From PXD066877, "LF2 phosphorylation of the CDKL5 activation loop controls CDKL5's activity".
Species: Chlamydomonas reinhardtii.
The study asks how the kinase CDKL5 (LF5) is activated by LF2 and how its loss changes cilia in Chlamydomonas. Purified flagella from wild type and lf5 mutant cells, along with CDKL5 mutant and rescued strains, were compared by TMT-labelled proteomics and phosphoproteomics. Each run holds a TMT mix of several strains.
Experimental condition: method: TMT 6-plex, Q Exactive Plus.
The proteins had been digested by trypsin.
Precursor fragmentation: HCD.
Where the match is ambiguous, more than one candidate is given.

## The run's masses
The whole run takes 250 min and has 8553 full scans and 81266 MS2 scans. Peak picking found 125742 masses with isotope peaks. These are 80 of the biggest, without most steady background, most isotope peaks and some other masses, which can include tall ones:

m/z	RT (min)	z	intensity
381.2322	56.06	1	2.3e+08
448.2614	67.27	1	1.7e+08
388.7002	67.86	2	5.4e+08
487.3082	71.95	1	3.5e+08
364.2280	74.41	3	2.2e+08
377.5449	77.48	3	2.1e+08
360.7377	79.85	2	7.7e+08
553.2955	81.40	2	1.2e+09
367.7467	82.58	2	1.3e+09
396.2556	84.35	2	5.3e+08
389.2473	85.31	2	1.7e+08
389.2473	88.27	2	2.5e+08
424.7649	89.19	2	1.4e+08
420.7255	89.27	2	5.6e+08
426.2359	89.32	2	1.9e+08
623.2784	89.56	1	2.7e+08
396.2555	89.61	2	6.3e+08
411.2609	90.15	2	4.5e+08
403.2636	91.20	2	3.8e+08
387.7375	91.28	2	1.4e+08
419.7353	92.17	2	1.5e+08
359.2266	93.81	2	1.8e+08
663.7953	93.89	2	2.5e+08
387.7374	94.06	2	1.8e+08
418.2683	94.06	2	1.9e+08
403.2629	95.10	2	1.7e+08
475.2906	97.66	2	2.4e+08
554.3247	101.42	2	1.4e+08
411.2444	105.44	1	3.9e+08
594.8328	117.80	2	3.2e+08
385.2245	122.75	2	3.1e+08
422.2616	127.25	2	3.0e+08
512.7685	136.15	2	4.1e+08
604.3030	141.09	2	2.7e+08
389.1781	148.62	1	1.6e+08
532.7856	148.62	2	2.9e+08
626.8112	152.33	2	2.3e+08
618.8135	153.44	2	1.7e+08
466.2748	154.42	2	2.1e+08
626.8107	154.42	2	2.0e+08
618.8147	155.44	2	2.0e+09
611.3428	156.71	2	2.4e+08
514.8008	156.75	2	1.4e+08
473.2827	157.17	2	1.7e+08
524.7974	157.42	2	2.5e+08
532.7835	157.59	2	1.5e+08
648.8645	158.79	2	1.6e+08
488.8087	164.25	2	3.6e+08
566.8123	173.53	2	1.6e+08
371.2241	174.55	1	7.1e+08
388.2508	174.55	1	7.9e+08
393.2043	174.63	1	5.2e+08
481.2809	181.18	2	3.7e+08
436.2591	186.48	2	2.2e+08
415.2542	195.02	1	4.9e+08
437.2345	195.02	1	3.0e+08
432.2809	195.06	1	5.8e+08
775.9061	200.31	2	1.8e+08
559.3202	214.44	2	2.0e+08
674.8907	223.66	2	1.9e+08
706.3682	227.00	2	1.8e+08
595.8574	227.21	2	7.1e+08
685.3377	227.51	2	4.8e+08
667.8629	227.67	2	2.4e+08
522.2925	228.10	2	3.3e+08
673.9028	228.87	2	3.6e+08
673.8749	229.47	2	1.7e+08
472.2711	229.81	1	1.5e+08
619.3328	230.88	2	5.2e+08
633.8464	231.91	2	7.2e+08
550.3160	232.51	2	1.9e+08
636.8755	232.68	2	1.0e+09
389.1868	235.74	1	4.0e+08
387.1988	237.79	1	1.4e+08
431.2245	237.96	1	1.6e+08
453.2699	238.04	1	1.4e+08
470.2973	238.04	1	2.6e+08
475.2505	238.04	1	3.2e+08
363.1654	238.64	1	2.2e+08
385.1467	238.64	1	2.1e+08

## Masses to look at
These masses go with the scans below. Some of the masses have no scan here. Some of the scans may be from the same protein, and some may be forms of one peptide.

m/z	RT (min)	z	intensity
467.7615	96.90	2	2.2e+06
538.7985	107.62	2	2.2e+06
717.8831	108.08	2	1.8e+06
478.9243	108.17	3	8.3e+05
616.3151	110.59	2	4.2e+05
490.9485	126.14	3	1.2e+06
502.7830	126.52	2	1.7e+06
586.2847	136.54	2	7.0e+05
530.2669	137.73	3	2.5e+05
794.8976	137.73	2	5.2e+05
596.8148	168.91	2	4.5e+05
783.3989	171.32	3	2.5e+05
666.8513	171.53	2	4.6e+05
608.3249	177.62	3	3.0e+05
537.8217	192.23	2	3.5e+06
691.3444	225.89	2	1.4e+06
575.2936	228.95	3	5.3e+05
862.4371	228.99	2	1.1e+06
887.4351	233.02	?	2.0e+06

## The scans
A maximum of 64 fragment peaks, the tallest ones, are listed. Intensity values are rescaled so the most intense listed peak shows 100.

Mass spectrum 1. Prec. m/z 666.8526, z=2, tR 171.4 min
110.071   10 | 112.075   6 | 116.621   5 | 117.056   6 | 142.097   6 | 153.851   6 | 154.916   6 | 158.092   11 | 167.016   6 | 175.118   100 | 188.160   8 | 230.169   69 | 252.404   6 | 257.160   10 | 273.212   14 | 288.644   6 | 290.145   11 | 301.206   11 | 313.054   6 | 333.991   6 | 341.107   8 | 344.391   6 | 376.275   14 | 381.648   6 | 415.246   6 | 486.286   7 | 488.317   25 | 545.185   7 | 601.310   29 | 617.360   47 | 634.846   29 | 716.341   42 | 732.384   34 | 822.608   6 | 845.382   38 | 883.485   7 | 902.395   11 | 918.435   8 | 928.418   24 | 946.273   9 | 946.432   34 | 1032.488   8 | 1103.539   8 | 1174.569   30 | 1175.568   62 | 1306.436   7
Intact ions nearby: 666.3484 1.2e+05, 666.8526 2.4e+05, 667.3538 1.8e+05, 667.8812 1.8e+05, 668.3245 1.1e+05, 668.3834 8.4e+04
Peak identities: 175.118: y1; 488.317: y4; 617.360: y5; 732.384: y6; 1032.488: y9; 301.206: b1; 415.246: b2; 486.286: b3; 601.310: b4; 716.341: b5; 845.382: b6; 946.432: b7; 158.092: y1-NH3; 257.160: y2-NH3; 928.418: b7-H2O; 273.212: a1; 918.435: a7; 230.169: tag ion
Shortlist:
* (+229.16)-ANADDETLVR [99%]
From: Pyrroline-5-carboxylate reductase (CHLRE_03g154550v5, A8J7M2)

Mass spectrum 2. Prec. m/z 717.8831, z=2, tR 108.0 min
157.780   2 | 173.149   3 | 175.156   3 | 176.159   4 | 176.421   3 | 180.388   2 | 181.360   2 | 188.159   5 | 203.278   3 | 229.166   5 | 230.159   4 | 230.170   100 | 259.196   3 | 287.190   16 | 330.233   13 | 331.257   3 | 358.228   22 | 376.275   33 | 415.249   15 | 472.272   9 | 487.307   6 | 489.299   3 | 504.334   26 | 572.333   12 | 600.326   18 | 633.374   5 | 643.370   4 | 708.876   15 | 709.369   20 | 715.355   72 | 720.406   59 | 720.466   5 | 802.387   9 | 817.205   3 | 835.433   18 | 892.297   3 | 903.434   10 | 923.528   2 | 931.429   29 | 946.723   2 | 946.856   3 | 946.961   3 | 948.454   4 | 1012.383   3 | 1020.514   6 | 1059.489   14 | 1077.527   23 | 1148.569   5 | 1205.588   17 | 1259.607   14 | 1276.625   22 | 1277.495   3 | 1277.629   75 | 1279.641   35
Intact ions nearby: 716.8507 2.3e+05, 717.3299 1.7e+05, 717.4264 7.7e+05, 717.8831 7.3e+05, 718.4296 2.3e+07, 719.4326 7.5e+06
Peak identities: 376.275: y1; 504.334: y2; 633.374: y3; 720.406: y4; 835.433: y5; 1020.514: y7; 1077.527: y8; 1148.569: y9; 287.190: b1; 358.228: b2; 415.249: b3; 472.272: b4; 600.326: b5; 715.355: b6; 802.387: b7; 931.429: b8; 1059.489: b9; 487.307: y2-NH3; 259.196: a1; 330.233: a2; 572.333: a5; 903.434: a8; 708.876: precursor-H2O²⁺; 709.369: precursor-NH3²⁺; 230.170: tag ion
Shortlist:
* (+229.16)-GAGGQDSEQK(+229.16) [99%]
From: Flagellar-associated protein (CHLRE_02g095110v5, A8JEJ6)

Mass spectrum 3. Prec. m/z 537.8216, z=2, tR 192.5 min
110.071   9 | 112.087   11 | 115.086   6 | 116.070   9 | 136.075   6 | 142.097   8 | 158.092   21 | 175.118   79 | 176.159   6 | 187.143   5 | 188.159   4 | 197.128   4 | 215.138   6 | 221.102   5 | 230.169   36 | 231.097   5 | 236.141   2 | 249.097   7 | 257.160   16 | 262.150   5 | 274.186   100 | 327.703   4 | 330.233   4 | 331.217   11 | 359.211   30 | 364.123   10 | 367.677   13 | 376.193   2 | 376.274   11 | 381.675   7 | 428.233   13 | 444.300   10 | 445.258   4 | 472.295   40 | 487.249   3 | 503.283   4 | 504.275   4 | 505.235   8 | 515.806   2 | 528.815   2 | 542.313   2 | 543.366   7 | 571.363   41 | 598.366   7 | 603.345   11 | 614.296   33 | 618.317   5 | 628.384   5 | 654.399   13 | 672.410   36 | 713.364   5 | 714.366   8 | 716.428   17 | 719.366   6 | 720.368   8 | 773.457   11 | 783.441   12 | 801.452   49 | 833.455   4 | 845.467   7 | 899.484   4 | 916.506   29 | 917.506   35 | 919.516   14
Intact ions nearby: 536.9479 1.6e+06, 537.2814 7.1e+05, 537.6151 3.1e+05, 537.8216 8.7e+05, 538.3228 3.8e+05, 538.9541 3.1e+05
Peak identities: 175.118: y1; 274.186: y2; 504.275: y4; 603.345: y5; 716.428: y6; 359.211: b1; 472.295: b2; 571.363: b3; 672.410: b4; 801.452: b5; 158.092: y1-NH3; 257.160: y2-NH3; 487.249: y4-NH3; 654.399: b4-H2O; 783.441: b5-H2O; 331.217: a1; 444.300: a2; 543.366: a3; 773.457: a5; 528.815: precursor-H2O²⁺; 231.097: int(TE); 112.087: Imm-R-NH3; 230.169: tag ion
Shortlist:
* (+229.16)-ELVTEVR [99%]
From: VHS domain-containing protein (CHLRE_13g585100v5, A0A2K3D0P9)

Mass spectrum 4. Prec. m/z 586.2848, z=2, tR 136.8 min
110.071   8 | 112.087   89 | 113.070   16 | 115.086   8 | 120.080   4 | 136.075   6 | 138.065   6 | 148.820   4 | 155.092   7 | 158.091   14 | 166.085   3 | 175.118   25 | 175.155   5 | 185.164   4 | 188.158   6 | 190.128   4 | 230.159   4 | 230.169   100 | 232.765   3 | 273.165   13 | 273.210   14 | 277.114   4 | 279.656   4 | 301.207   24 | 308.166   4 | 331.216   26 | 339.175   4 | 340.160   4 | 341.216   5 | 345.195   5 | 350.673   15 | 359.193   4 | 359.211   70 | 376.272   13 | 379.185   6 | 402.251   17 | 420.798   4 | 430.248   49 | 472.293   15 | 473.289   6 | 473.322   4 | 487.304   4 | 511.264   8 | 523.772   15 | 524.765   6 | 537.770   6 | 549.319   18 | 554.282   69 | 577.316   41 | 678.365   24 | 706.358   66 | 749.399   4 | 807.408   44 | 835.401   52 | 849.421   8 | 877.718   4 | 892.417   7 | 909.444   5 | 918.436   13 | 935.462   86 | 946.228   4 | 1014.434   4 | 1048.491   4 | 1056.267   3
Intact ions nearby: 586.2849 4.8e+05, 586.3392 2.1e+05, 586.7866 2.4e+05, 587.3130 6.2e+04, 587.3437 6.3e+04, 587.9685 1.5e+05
Peak identities: nothing assigned
Shortlist: no reliable match

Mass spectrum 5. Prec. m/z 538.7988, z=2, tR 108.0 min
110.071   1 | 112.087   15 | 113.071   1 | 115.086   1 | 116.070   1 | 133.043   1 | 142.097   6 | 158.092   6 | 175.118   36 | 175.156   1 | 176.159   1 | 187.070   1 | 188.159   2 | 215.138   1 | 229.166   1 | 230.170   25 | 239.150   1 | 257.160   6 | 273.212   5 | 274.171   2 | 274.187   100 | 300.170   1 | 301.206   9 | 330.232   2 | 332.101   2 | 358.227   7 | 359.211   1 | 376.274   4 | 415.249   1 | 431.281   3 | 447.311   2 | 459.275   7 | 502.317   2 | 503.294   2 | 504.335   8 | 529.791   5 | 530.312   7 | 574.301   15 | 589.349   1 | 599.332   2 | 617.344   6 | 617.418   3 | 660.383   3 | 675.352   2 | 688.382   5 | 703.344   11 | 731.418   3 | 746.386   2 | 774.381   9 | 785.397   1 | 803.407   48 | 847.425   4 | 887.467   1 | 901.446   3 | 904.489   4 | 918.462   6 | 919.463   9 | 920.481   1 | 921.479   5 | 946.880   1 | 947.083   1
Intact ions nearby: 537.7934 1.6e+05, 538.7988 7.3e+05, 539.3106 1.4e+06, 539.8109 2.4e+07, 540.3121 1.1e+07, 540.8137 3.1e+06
Peak identities: 175.118: y1; 274.187: y2; 301.206: b1; 358.227: b2; 459.275: b3; 530.312: b4; 617.344: b5; 688.382: b6; 803.407: b7; 158.092: y1-NH3; 257.160: y2-NH3; 599.332: b5-H2O; 785.397: b7-H2O; 273.212: a1; 330.232: a2; 431.281: a3; 502.317: a4; 589.349: a5; 660.383: a6; 529.791: precursor-H2O²⁺; 187.070: int(AD); 112.087: Imm-R-NH3; 230.170: tag ion
Shortlist:
* (+229.16)-AGTASADVR [95%]
From: Uncharacterized protein (CHLRE_11g475200v5, A0A2K3D8A6)

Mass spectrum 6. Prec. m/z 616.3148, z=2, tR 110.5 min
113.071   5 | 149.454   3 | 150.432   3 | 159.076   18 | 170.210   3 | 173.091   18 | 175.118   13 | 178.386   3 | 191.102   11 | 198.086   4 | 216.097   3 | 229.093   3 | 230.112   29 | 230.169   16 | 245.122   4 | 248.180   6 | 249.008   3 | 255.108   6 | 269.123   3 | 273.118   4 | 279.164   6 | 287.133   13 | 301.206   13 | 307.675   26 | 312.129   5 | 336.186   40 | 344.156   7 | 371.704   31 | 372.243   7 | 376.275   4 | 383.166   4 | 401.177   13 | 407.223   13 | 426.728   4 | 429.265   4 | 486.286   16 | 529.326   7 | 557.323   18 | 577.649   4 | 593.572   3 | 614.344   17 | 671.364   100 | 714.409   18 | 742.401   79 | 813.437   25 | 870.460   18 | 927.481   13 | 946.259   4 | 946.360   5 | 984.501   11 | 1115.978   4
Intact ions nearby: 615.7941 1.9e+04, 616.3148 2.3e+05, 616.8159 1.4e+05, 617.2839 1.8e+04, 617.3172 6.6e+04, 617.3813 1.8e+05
Peak identities: 191.102: y2; 301.206: b1; 372.243: b2; 429.265: b3; 486.286: b4; 557.323: b5; 614.344: b6; 671.364: b7; 742.401: b8; 813.437: b9; 870.460: b10; 927.481: b11; 984.501: b12; 173.091: y2-H2O; 230.112: y3-H2O; 287.133: y4-H2O; 344.156: y5-H2O; 401.177: y6-H2O; 529.326: a5; 714.409: a8; 159.076: int(GT); 198.086: int(GGT-H2O); 216.097: int(GGT); 229.093: int(GGGG); 273.118: int(GGGT); 230.169: tag ion
Shortlist:
* (+229.16)-AAGGAGGAAGGGGTA [99%]
From: RING-type domain-containing protein (CHLRE_16g651400v5, A0A2K3CSW3)

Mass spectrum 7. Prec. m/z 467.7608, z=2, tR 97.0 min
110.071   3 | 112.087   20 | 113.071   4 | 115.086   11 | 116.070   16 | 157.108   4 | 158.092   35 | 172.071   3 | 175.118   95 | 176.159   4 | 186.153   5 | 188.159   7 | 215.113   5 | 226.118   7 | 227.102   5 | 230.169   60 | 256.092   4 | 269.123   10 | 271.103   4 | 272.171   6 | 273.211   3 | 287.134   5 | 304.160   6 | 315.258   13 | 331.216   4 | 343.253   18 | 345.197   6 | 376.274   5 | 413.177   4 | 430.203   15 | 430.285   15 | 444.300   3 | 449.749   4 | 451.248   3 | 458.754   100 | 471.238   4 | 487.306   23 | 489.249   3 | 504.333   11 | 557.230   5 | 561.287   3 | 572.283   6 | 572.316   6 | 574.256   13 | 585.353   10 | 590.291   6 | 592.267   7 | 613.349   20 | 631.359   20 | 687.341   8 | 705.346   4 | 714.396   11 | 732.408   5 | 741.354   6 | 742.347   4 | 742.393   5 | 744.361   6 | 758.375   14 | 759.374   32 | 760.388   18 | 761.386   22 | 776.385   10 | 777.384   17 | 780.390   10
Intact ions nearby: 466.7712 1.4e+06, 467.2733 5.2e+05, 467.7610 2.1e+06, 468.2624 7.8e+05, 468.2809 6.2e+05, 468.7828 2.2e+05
Peak identities: nothing assigned
Shortlist: no confident match

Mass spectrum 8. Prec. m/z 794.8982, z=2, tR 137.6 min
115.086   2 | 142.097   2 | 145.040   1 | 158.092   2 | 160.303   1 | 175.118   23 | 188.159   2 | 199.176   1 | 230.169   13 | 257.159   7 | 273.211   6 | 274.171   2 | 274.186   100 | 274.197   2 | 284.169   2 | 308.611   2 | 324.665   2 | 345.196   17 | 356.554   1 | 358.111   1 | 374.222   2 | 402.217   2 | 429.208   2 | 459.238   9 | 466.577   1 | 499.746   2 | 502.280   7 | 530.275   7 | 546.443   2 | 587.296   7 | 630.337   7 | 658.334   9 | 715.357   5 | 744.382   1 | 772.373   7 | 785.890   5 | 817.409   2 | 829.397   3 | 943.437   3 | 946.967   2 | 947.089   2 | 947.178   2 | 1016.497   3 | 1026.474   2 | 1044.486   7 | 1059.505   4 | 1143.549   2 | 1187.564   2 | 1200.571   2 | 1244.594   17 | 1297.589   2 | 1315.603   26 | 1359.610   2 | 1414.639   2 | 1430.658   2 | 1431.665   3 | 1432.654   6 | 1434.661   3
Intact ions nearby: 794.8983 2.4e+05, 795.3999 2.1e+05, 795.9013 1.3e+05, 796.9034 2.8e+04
Peak identities: 175.118: y1; 274.186: y2; 817.409: y9; 1059.505: y13; 1187.564: y15; 1244.594: y16; 345.196: b1; 402.217: b2; 459.238: b3; 530.275: b4; 587.296: b5; 658.334: b6; 715.357: b7; 772.373: b8; 829.397: b9; 943.437: b11; 1044.486: b12; 1143.549: b13; 1200.571: b14; 1315.603: b15; 158.092: y1-NH3; 257.159: y2-NH3; 429.208: y4-NH3; 1026.474: b12-H2O; 1297.589: b15-H2O; 374.222: a2; 502.280: a4; 630.337: a6; 744.382: a8; 1016.497: a12; 785.890: precursor-H2O²⁺; 230.169: tag ion
Shortlist:
* (+229.16)-DGGAGAGGGGGTVGDVR [99%]
From: 3-oxo-5-alpha-steroid 4-dehydrogenase C-terminal domain-containing protein (CHLRE_14g627950v5, A0A2K3CYJ0)

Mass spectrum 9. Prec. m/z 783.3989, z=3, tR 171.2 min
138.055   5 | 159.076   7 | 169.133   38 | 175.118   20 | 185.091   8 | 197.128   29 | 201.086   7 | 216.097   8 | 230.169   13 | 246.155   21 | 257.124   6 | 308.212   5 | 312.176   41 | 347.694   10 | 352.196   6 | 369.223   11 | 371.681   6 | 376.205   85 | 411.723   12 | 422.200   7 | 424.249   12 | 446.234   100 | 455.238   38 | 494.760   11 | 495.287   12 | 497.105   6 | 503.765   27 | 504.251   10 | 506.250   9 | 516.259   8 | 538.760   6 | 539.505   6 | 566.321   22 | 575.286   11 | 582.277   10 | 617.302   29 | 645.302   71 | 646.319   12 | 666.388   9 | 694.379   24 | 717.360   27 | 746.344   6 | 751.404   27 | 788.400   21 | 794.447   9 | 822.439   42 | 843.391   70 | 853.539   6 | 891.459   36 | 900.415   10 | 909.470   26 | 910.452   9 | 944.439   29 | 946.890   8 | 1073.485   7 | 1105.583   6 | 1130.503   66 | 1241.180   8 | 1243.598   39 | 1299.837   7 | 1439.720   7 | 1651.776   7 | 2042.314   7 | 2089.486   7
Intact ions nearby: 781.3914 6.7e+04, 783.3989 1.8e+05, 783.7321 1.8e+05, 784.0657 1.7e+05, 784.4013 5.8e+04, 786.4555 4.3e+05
Peak identities: 175.118: y1; 246.155: y2; 617.302: y5; 746.344: y6; 843.391: y7; 422.200: y7²⁺; 944.439: y8; 1073.485: y9; 1130.503: y10; 1243.598: y11; 1439.720: y13; 424.249: b2; 495.287: b3; 566.321: b4; 312.176: b5²⁺; 694.379: b6; 347.694: b6²⁺; 751.404: b7; 376.205: b7²⁺; 822.439: b8; 411.723: b8²⁺; 909.470: b9; 455.238: b9²⁺; 503.765: b10²⁺; 1105.583: b11; 891.459: b9-H2O; 446.234: b9-H2O²⁺; 494.760: b10-H2O²⁺; 666.388: a6; 794.447: a8; 159.076: int(AS); 169.133: int(PV-CO); 185.091: int(SP); 197.128: int(PV); 201.086: int(EA); 216.097: int(GAS); 257.124: int(AGAG); 230.169: tag ion
Shortlist:
* (+229.16)-GHAAGAGASPVLGETPENQEAR [99%]
From: Uncharacterized protein (CHLRE_10g432450v5, A0A2K3D9Y6)

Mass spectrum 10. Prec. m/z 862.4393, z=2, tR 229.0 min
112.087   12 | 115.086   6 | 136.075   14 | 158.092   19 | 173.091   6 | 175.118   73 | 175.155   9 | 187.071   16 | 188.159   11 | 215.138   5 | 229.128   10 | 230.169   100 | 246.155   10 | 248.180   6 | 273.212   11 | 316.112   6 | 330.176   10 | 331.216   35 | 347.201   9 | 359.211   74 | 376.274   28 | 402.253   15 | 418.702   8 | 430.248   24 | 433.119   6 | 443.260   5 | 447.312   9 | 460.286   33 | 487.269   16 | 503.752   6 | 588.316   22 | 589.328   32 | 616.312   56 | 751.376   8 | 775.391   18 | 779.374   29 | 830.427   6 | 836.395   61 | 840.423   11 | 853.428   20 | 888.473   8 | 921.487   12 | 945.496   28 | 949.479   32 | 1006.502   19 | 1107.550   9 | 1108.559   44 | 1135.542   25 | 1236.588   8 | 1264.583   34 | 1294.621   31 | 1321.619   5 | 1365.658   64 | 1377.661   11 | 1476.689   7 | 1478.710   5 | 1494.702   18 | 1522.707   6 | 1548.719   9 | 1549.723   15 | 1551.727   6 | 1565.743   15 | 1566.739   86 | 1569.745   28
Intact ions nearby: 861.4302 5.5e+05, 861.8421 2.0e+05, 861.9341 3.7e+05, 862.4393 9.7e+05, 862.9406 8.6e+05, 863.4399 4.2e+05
Peak identities: 175.118: y1; 246.155: y2; 347.201: y3; 460.286: y4; 589.328: y5; 775.391: y7; 888.473: y8; 945.496: y9; 1108.559: y10; 1294.621: y12; 1365.658: y13; 359.211: b1; 430.248: b2; 487.269: b3; 616.312: b4; 779.374: b5; 836.395: b6; 949.479: b7; 1006.502: b8; 1135.542: b9; 1264.583: b10; 1377.661: b11; 1478.710: b12; 158.092: y1-NH3; 229.128: y2-NH3; 330.176: y3-NH3; 443.260: y4-NH3; 331.216: a1; 402.253: a2; 588.316: a4; 751.376: a5; 921.487: a7; 1107.550: a9; 1236.588: a10; 853.428: precursor-H2O²⁺; 173.091: int(TA); 187.071: int(GE); 215.138: int(LT); 316.112: int(GEE); 112.087: Imm-R-NH3; 136.075: Imm-Y; 230.169: tag ion
Shortlist:
* (+229.16)-EAGEYGLGEELTAR [99%]
From: Uncharacterized protein (CHLRE_10g432450v5, A0A2K3D9Y6)

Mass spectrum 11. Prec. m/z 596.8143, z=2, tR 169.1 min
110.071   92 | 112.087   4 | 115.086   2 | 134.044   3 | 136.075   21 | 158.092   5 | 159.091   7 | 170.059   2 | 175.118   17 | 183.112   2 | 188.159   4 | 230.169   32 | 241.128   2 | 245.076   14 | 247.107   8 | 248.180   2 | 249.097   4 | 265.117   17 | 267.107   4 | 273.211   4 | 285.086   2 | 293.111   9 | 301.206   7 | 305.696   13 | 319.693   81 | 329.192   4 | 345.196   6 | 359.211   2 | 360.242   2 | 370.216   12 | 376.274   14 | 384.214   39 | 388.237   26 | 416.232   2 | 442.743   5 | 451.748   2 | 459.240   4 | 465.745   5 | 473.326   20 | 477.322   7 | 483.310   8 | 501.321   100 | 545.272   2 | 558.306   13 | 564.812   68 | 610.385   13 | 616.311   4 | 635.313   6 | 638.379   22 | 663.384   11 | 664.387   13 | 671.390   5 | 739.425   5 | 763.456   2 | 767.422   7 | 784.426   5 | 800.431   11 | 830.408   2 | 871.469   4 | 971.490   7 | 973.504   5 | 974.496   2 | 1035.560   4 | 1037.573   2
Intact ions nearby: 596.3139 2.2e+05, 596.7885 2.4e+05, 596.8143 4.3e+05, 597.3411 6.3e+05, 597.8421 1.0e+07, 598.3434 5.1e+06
Peak identities: 175.118: y1; 635.313: y5; 345.196: b1; 459.240: b2; 558.306: b3; 671.390: b4; 800.431: b5; 871.469: b6; 158.092: y1-NH3; 329.192: y3-CH4SO; 784.426: y7-CH4SO; 830.408: y7-H2O; 564.812: precursor-CH4SO²⁺; 112.087: Imm-R-NH3; 230.169: tag ion
Shortlist:
* (+229.16)-DNVLEAM(+15.99)R [90%]
From: RING-type domain-containing protein (CHLRE_16g651400v5, A0A2K3CSW3)

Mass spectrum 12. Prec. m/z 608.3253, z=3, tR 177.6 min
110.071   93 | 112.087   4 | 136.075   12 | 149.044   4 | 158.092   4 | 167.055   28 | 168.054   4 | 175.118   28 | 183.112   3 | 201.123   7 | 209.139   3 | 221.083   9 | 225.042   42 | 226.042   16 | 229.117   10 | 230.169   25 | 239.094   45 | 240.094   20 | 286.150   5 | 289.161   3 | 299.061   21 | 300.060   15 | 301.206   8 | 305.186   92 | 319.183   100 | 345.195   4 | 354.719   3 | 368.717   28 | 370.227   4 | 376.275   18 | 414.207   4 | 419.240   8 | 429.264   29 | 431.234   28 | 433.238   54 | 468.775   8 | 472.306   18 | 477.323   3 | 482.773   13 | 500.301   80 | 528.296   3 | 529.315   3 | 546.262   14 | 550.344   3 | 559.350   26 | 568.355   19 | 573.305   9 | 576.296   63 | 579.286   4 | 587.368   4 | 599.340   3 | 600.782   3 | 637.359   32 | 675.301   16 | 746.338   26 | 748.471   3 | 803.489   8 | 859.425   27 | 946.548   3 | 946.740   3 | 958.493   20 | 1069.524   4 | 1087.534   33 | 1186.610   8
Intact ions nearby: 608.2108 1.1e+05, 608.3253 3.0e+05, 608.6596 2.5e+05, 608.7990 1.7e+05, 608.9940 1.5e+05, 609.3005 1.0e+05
Peak identities: 175.118: y1; 431.234: y3; 546.262: y4; 675.301: y5; 746.338: y6; 859.425: y7; 958.493: y8; 1087.534: y9; 1186.610: y10; 301.206: b1; 429.264: b2; 500.301: b3; 637.359: b4; 319.183: b4²⁺; 368.717: b5²⁺; 433.238: b6²⁺; 482.773: b7²⁺; 158.092: y1-NH3; 286.150: y2-NH3; 414.207: y3-NH3; 1069.524: y9-H2O; 472.306: a3; 201.123: int(VE-CO); 229.117: int(VE); 110.071: Imm-H; 112.087: Imm-R-NH3; 230.169: tag ion
Shortlist:
* (+229.16)-AQAHVEVLAEDQQR [99%]
From: Prefoldin subunit 4 (CHLRE_16g671750v5, A0A2K3CVP3)

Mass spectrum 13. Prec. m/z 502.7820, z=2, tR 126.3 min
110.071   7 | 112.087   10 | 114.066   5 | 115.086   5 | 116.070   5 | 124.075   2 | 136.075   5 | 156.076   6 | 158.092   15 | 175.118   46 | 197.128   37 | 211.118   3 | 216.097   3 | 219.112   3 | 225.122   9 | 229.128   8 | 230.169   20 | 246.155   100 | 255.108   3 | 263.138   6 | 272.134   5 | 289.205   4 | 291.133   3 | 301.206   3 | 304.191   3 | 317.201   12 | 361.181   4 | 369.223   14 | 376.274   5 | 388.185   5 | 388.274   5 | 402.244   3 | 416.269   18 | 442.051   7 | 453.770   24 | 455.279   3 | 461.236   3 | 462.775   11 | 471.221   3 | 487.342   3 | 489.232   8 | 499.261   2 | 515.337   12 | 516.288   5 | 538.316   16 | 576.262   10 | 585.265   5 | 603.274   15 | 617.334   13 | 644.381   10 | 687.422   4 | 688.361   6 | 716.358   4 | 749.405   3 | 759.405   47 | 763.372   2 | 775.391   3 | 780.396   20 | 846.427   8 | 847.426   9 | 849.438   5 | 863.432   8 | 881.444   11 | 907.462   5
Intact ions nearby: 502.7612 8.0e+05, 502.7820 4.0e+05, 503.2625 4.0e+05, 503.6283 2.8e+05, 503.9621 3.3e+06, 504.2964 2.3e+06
Peak identities: 175.118: y1; 246.155: y2; 361.181: y3; 688.361: y6; 317.201: b1; 416.269: b2; 515.337: b3; 644.381: b4; 759.405: b5; 158.092: y1-NH3; 229.128: y2-NH3; 289.205: a1; 388.274: a2; 487.342: a3; 112.087: Imm-R-NH3; 230.169: tag ion
Shortlist:
* (+229.16)-SVVEDAR [99%]
From: VHS domain-containing protein (CHLRE_13g585100v5, A0A2K3D0P9)

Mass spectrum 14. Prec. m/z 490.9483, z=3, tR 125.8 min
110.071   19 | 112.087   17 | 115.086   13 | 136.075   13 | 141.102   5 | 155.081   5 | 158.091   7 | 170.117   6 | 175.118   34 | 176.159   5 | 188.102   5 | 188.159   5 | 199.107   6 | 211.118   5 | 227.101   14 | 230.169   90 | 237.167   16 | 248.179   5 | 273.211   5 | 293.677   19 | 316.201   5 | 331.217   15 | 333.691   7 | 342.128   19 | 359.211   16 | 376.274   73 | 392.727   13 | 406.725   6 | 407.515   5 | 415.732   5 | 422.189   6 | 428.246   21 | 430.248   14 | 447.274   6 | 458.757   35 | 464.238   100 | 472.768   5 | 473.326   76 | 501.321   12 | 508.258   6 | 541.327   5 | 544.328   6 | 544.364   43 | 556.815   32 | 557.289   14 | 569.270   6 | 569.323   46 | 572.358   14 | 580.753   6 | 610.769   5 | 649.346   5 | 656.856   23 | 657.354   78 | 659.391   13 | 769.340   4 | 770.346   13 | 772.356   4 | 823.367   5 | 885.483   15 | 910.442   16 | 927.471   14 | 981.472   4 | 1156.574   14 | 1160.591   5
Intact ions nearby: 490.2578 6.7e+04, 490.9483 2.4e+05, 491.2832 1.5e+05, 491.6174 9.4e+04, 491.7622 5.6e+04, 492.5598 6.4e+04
Peak identities: 376.274: y1; 473.326: y2; 237.167: y2²⁺; 544.364: y3; 659.391: y4; 885.483: y6; 556.815: y8²⁺; 359.211: b1; 430.248: b2; 293.677: b3²⁺; 406.725: b5²⁺; 927.471: b6; 464.238: b6²⁺; 569.323: b3-NH3; 333.691: b4-NH3²⁺; 910.442: b6-NH3; 981.472: b7-NH3; 331.217: a1; 199.107: int(PE-CO); 227.101: int(PE); 342.128: int(PED); 112.087: Imm-R-NH3; 230.169: tag ion
Shortlist:
* (+229.16)-EARPEDAPK(+229.16) [99%]
From: Glycylpeptide N-tetradecanoyltransferase (CHLRE_06g251100v5, A0A2K3DM01)

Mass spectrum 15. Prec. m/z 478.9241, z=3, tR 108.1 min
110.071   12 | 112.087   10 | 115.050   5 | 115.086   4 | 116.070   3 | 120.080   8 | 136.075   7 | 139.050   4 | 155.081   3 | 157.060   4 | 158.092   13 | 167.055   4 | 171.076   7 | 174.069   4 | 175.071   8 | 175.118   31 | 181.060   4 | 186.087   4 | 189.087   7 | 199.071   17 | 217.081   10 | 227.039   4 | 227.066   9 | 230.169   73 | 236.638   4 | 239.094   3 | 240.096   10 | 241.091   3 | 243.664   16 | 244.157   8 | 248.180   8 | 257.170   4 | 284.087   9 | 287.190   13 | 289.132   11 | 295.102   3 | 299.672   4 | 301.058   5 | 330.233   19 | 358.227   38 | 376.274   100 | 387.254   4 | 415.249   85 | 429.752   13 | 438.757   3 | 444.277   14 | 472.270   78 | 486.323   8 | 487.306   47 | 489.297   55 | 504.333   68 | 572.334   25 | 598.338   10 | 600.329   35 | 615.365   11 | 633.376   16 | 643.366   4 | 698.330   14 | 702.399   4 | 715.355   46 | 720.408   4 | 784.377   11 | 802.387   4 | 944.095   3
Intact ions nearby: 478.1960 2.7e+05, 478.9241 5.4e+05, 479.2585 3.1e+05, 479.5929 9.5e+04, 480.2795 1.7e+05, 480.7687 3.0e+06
Same neutral mass as scan 2, in a different charge state and at about the same time. Shared peaks include that scan's b4, b5, b6, b7, y1, y2, y3 and y4.
Peak identities: 376.274: y1; 504.333: y2; 633.376: y3; 720.408: y4; 287.190: b1; 358.227: b2; 415.249: b3; 472.270: b4; 600.329: b5; 715.355: b6; 802.387: b7; 486.323: y2-H2O; 487.306: y2-NH3; 244.157: y2-NH3²⁺; 615.365: y3-H2O; 702.399: y4-H2O; 698.330: b6-NH3; 784.377: b7-H2O; 330.233: a2; 387.254: a3; 444.277: a4; 572.334: a5; 115.050: int(GG); 158.092: int(GQ-CO); 186.087: int(GQ); 189.087: int(SE-CO); 199.071: int(SE-H2O); 217.081: int(SE); 230.169: tag ion
Shortlist:
* (+229.16)-GAGGQDSEQK(+229.16) [99%]
From: Flagellar-associated protein (CHLRE_02g095110v5, A8JEJ6)

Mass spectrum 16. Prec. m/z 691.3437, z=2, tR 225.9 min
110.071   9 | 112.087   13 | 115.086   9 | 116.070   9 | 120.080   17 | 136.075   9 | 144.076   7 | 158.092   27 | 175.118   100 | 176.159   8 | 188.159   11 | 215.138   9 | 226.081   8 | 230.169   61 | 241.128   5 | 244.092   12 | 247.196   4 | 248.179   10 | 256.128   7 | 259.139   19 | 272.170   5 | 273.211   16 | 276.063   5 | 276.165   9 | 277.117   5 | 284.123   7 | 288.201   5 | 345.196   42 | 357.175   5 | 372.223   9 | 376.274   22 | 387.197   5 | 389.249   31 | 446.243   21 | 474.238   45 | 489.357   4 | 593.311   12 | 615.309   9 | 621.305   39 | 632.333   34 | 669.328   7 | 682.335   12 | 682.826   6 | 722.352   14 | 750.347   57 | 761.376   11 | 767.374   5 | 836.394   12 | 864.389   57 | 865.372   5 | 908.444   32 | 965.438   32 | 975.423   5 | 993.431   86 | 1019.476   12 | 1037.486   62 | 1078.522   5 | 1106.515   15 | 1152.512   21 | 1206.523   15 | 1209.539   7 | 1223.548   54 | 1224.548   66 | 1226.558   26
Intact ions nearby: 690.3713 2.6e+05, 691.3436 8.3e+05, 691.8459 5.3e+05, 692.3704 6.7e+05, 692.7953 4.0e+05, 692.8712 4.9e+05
Peak identities: 175.118: y1; 276.165: y2; 389.249: y3; 632.333: y5; 761.376: y6; 908.444: y7; 1037.486: y8; 345.196: b1; 474.238: b2; 621.305: b3; 750.347: b4; 864.389: b5; 993.431: b6; 1106.515: b7; 158.092: y1-NH3; 259.139: y2-NH3; 372.223: y3-NH3; 615.309: y5-NH3; 1019.476: y8-H2O; 975.423: b6-H2O; 446.243: a2; 593.311: a3; 722.352: a4; 836.394: a5; 965.438: a6; 1078.522: a7; 682.335: precursor-H2O²⁺; 682.826: precursor-NH3²⁺; 215.138: int(LT); 226.081: int(EN-H2O); 244.092: int(EN); 277.117: int(EF); 357.175: int(NEL); 112.087: Imm-R-NH3; 120.080: Imm-F; 230.169: tag ion
Shortlist:
* (+229.16)-DEFENELTR [99%]
From: VHS domain-containing protein (CHLRE_13g585100v5, A0A2K3D0P9)

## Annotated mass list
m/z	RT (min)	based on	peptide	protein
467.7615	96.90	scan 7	not assigned	-
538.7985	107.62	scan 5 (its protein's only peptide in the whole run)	(+229.16)-AGTASADVR	Uncharacterized protein (A0A2K3D8A6) (rests on one peptide)
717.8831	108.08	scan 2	(+229.16)-GAGGQDSEQK(+229.16)	Flagellar-associated protein (A8JEJ6)
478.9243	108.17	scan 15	(+229.16)-GAGGQDSEQK(+229.16)	Flagellar-associated protein (A8JEJ6)
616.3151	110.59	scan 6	(+229.16)-AAGGAGGAAGGGGTA	RING-type domain-containing protein (A0A2K3CSW3)
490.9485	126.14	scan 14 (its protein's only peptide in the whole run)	(+229.16)-EARPEDAPK(+229.16)	Glycylpeptide N-tetradecanoyltransferase (A0A2K3DM01) (rests on one peptide)
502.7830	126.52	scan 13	(+229.16)-SVVEDAR	VHS domain-containing protein (A0A2K3D0P9)
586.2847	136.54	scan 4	not assigned	-
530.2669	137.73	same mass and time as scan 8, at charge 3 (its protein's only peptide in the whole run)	(+229.16)-DGGAGAGGGGGTVGDVR	3-oxo-5-alpha-steroid 4-dehydrogenase C-terminal domain-containing protein (A0A2K3CYJ0) (rests on one peptide)
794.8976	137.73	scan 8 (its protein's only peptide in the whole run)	(+229.16)-DGGAGAGGGGGTVGDVR	3-oxo-5-alpha-steroid 4-dehydrogenase C-terminal domain-containing protein (A0A2K3CYJ0) (rests on one peptide)
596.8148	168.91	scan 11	(+229.16)-DNVLEAM(+15.99)R	RING-type domain-containing protein (A0A2K3CSW3)
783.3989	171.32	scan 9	(+229.16)-GHAAGAGASPVLGETPENQEAR	Uncharacterized protein (A0A2K3D9Y6)
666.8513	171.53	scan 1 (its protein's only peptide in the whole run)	(+229.16)-ANADDETLVR	Pyrroline-5-carboxylate reductase (A8J7M2) (rests on one peptide)
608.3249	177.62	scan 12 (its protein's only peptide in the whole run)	(+229.16)-AQAHVEVLAEDQQR	Prefoldin subunit 4 (A0A2K3CVP3) (rests on one peptide)
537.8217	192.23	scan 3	(+229.16)-ELVTEVR	VHS domain-containing protein (A0A2K3D0P9)
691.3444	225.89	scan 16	(+229.16)-DEFENELTR	VHS domain-containing protein (A0A2K3D0P9)
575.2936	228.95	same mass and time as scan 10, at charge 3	(+229.16)-EAGEYGLGEELTAR	Uncharacterized protein (A0A2K3D9Y6)
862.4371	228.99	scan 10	(+229.16)-EAGEYGLGEELTAR	Uncharacterized protein (A0A2K3D9Y6)
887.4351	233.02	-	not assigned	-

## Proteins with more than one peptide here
- Scans 3, 13 and 16: 3 peptides of VHS domain-containing protein (CHLRE_13g585100v5, A0A2K3D0P9). These scans cover residues 162-168 and 236-251 of its 554 residues.
- Scans 6 and 11: 2 peptides of RING-type domain-containing protein (CHLRE_16g651400v5, A0A2K3CSW3). These scans cover residues 1971-1978 and 2554-2568 of its 2568 residues.
- Scans 9 and 10: 2 peptides of Uncharacterized protein (CHLRE_10g432450v5, A0A2K3D9Y6). These scans cover residues 817-838 and 977-990 of its 1577 residues.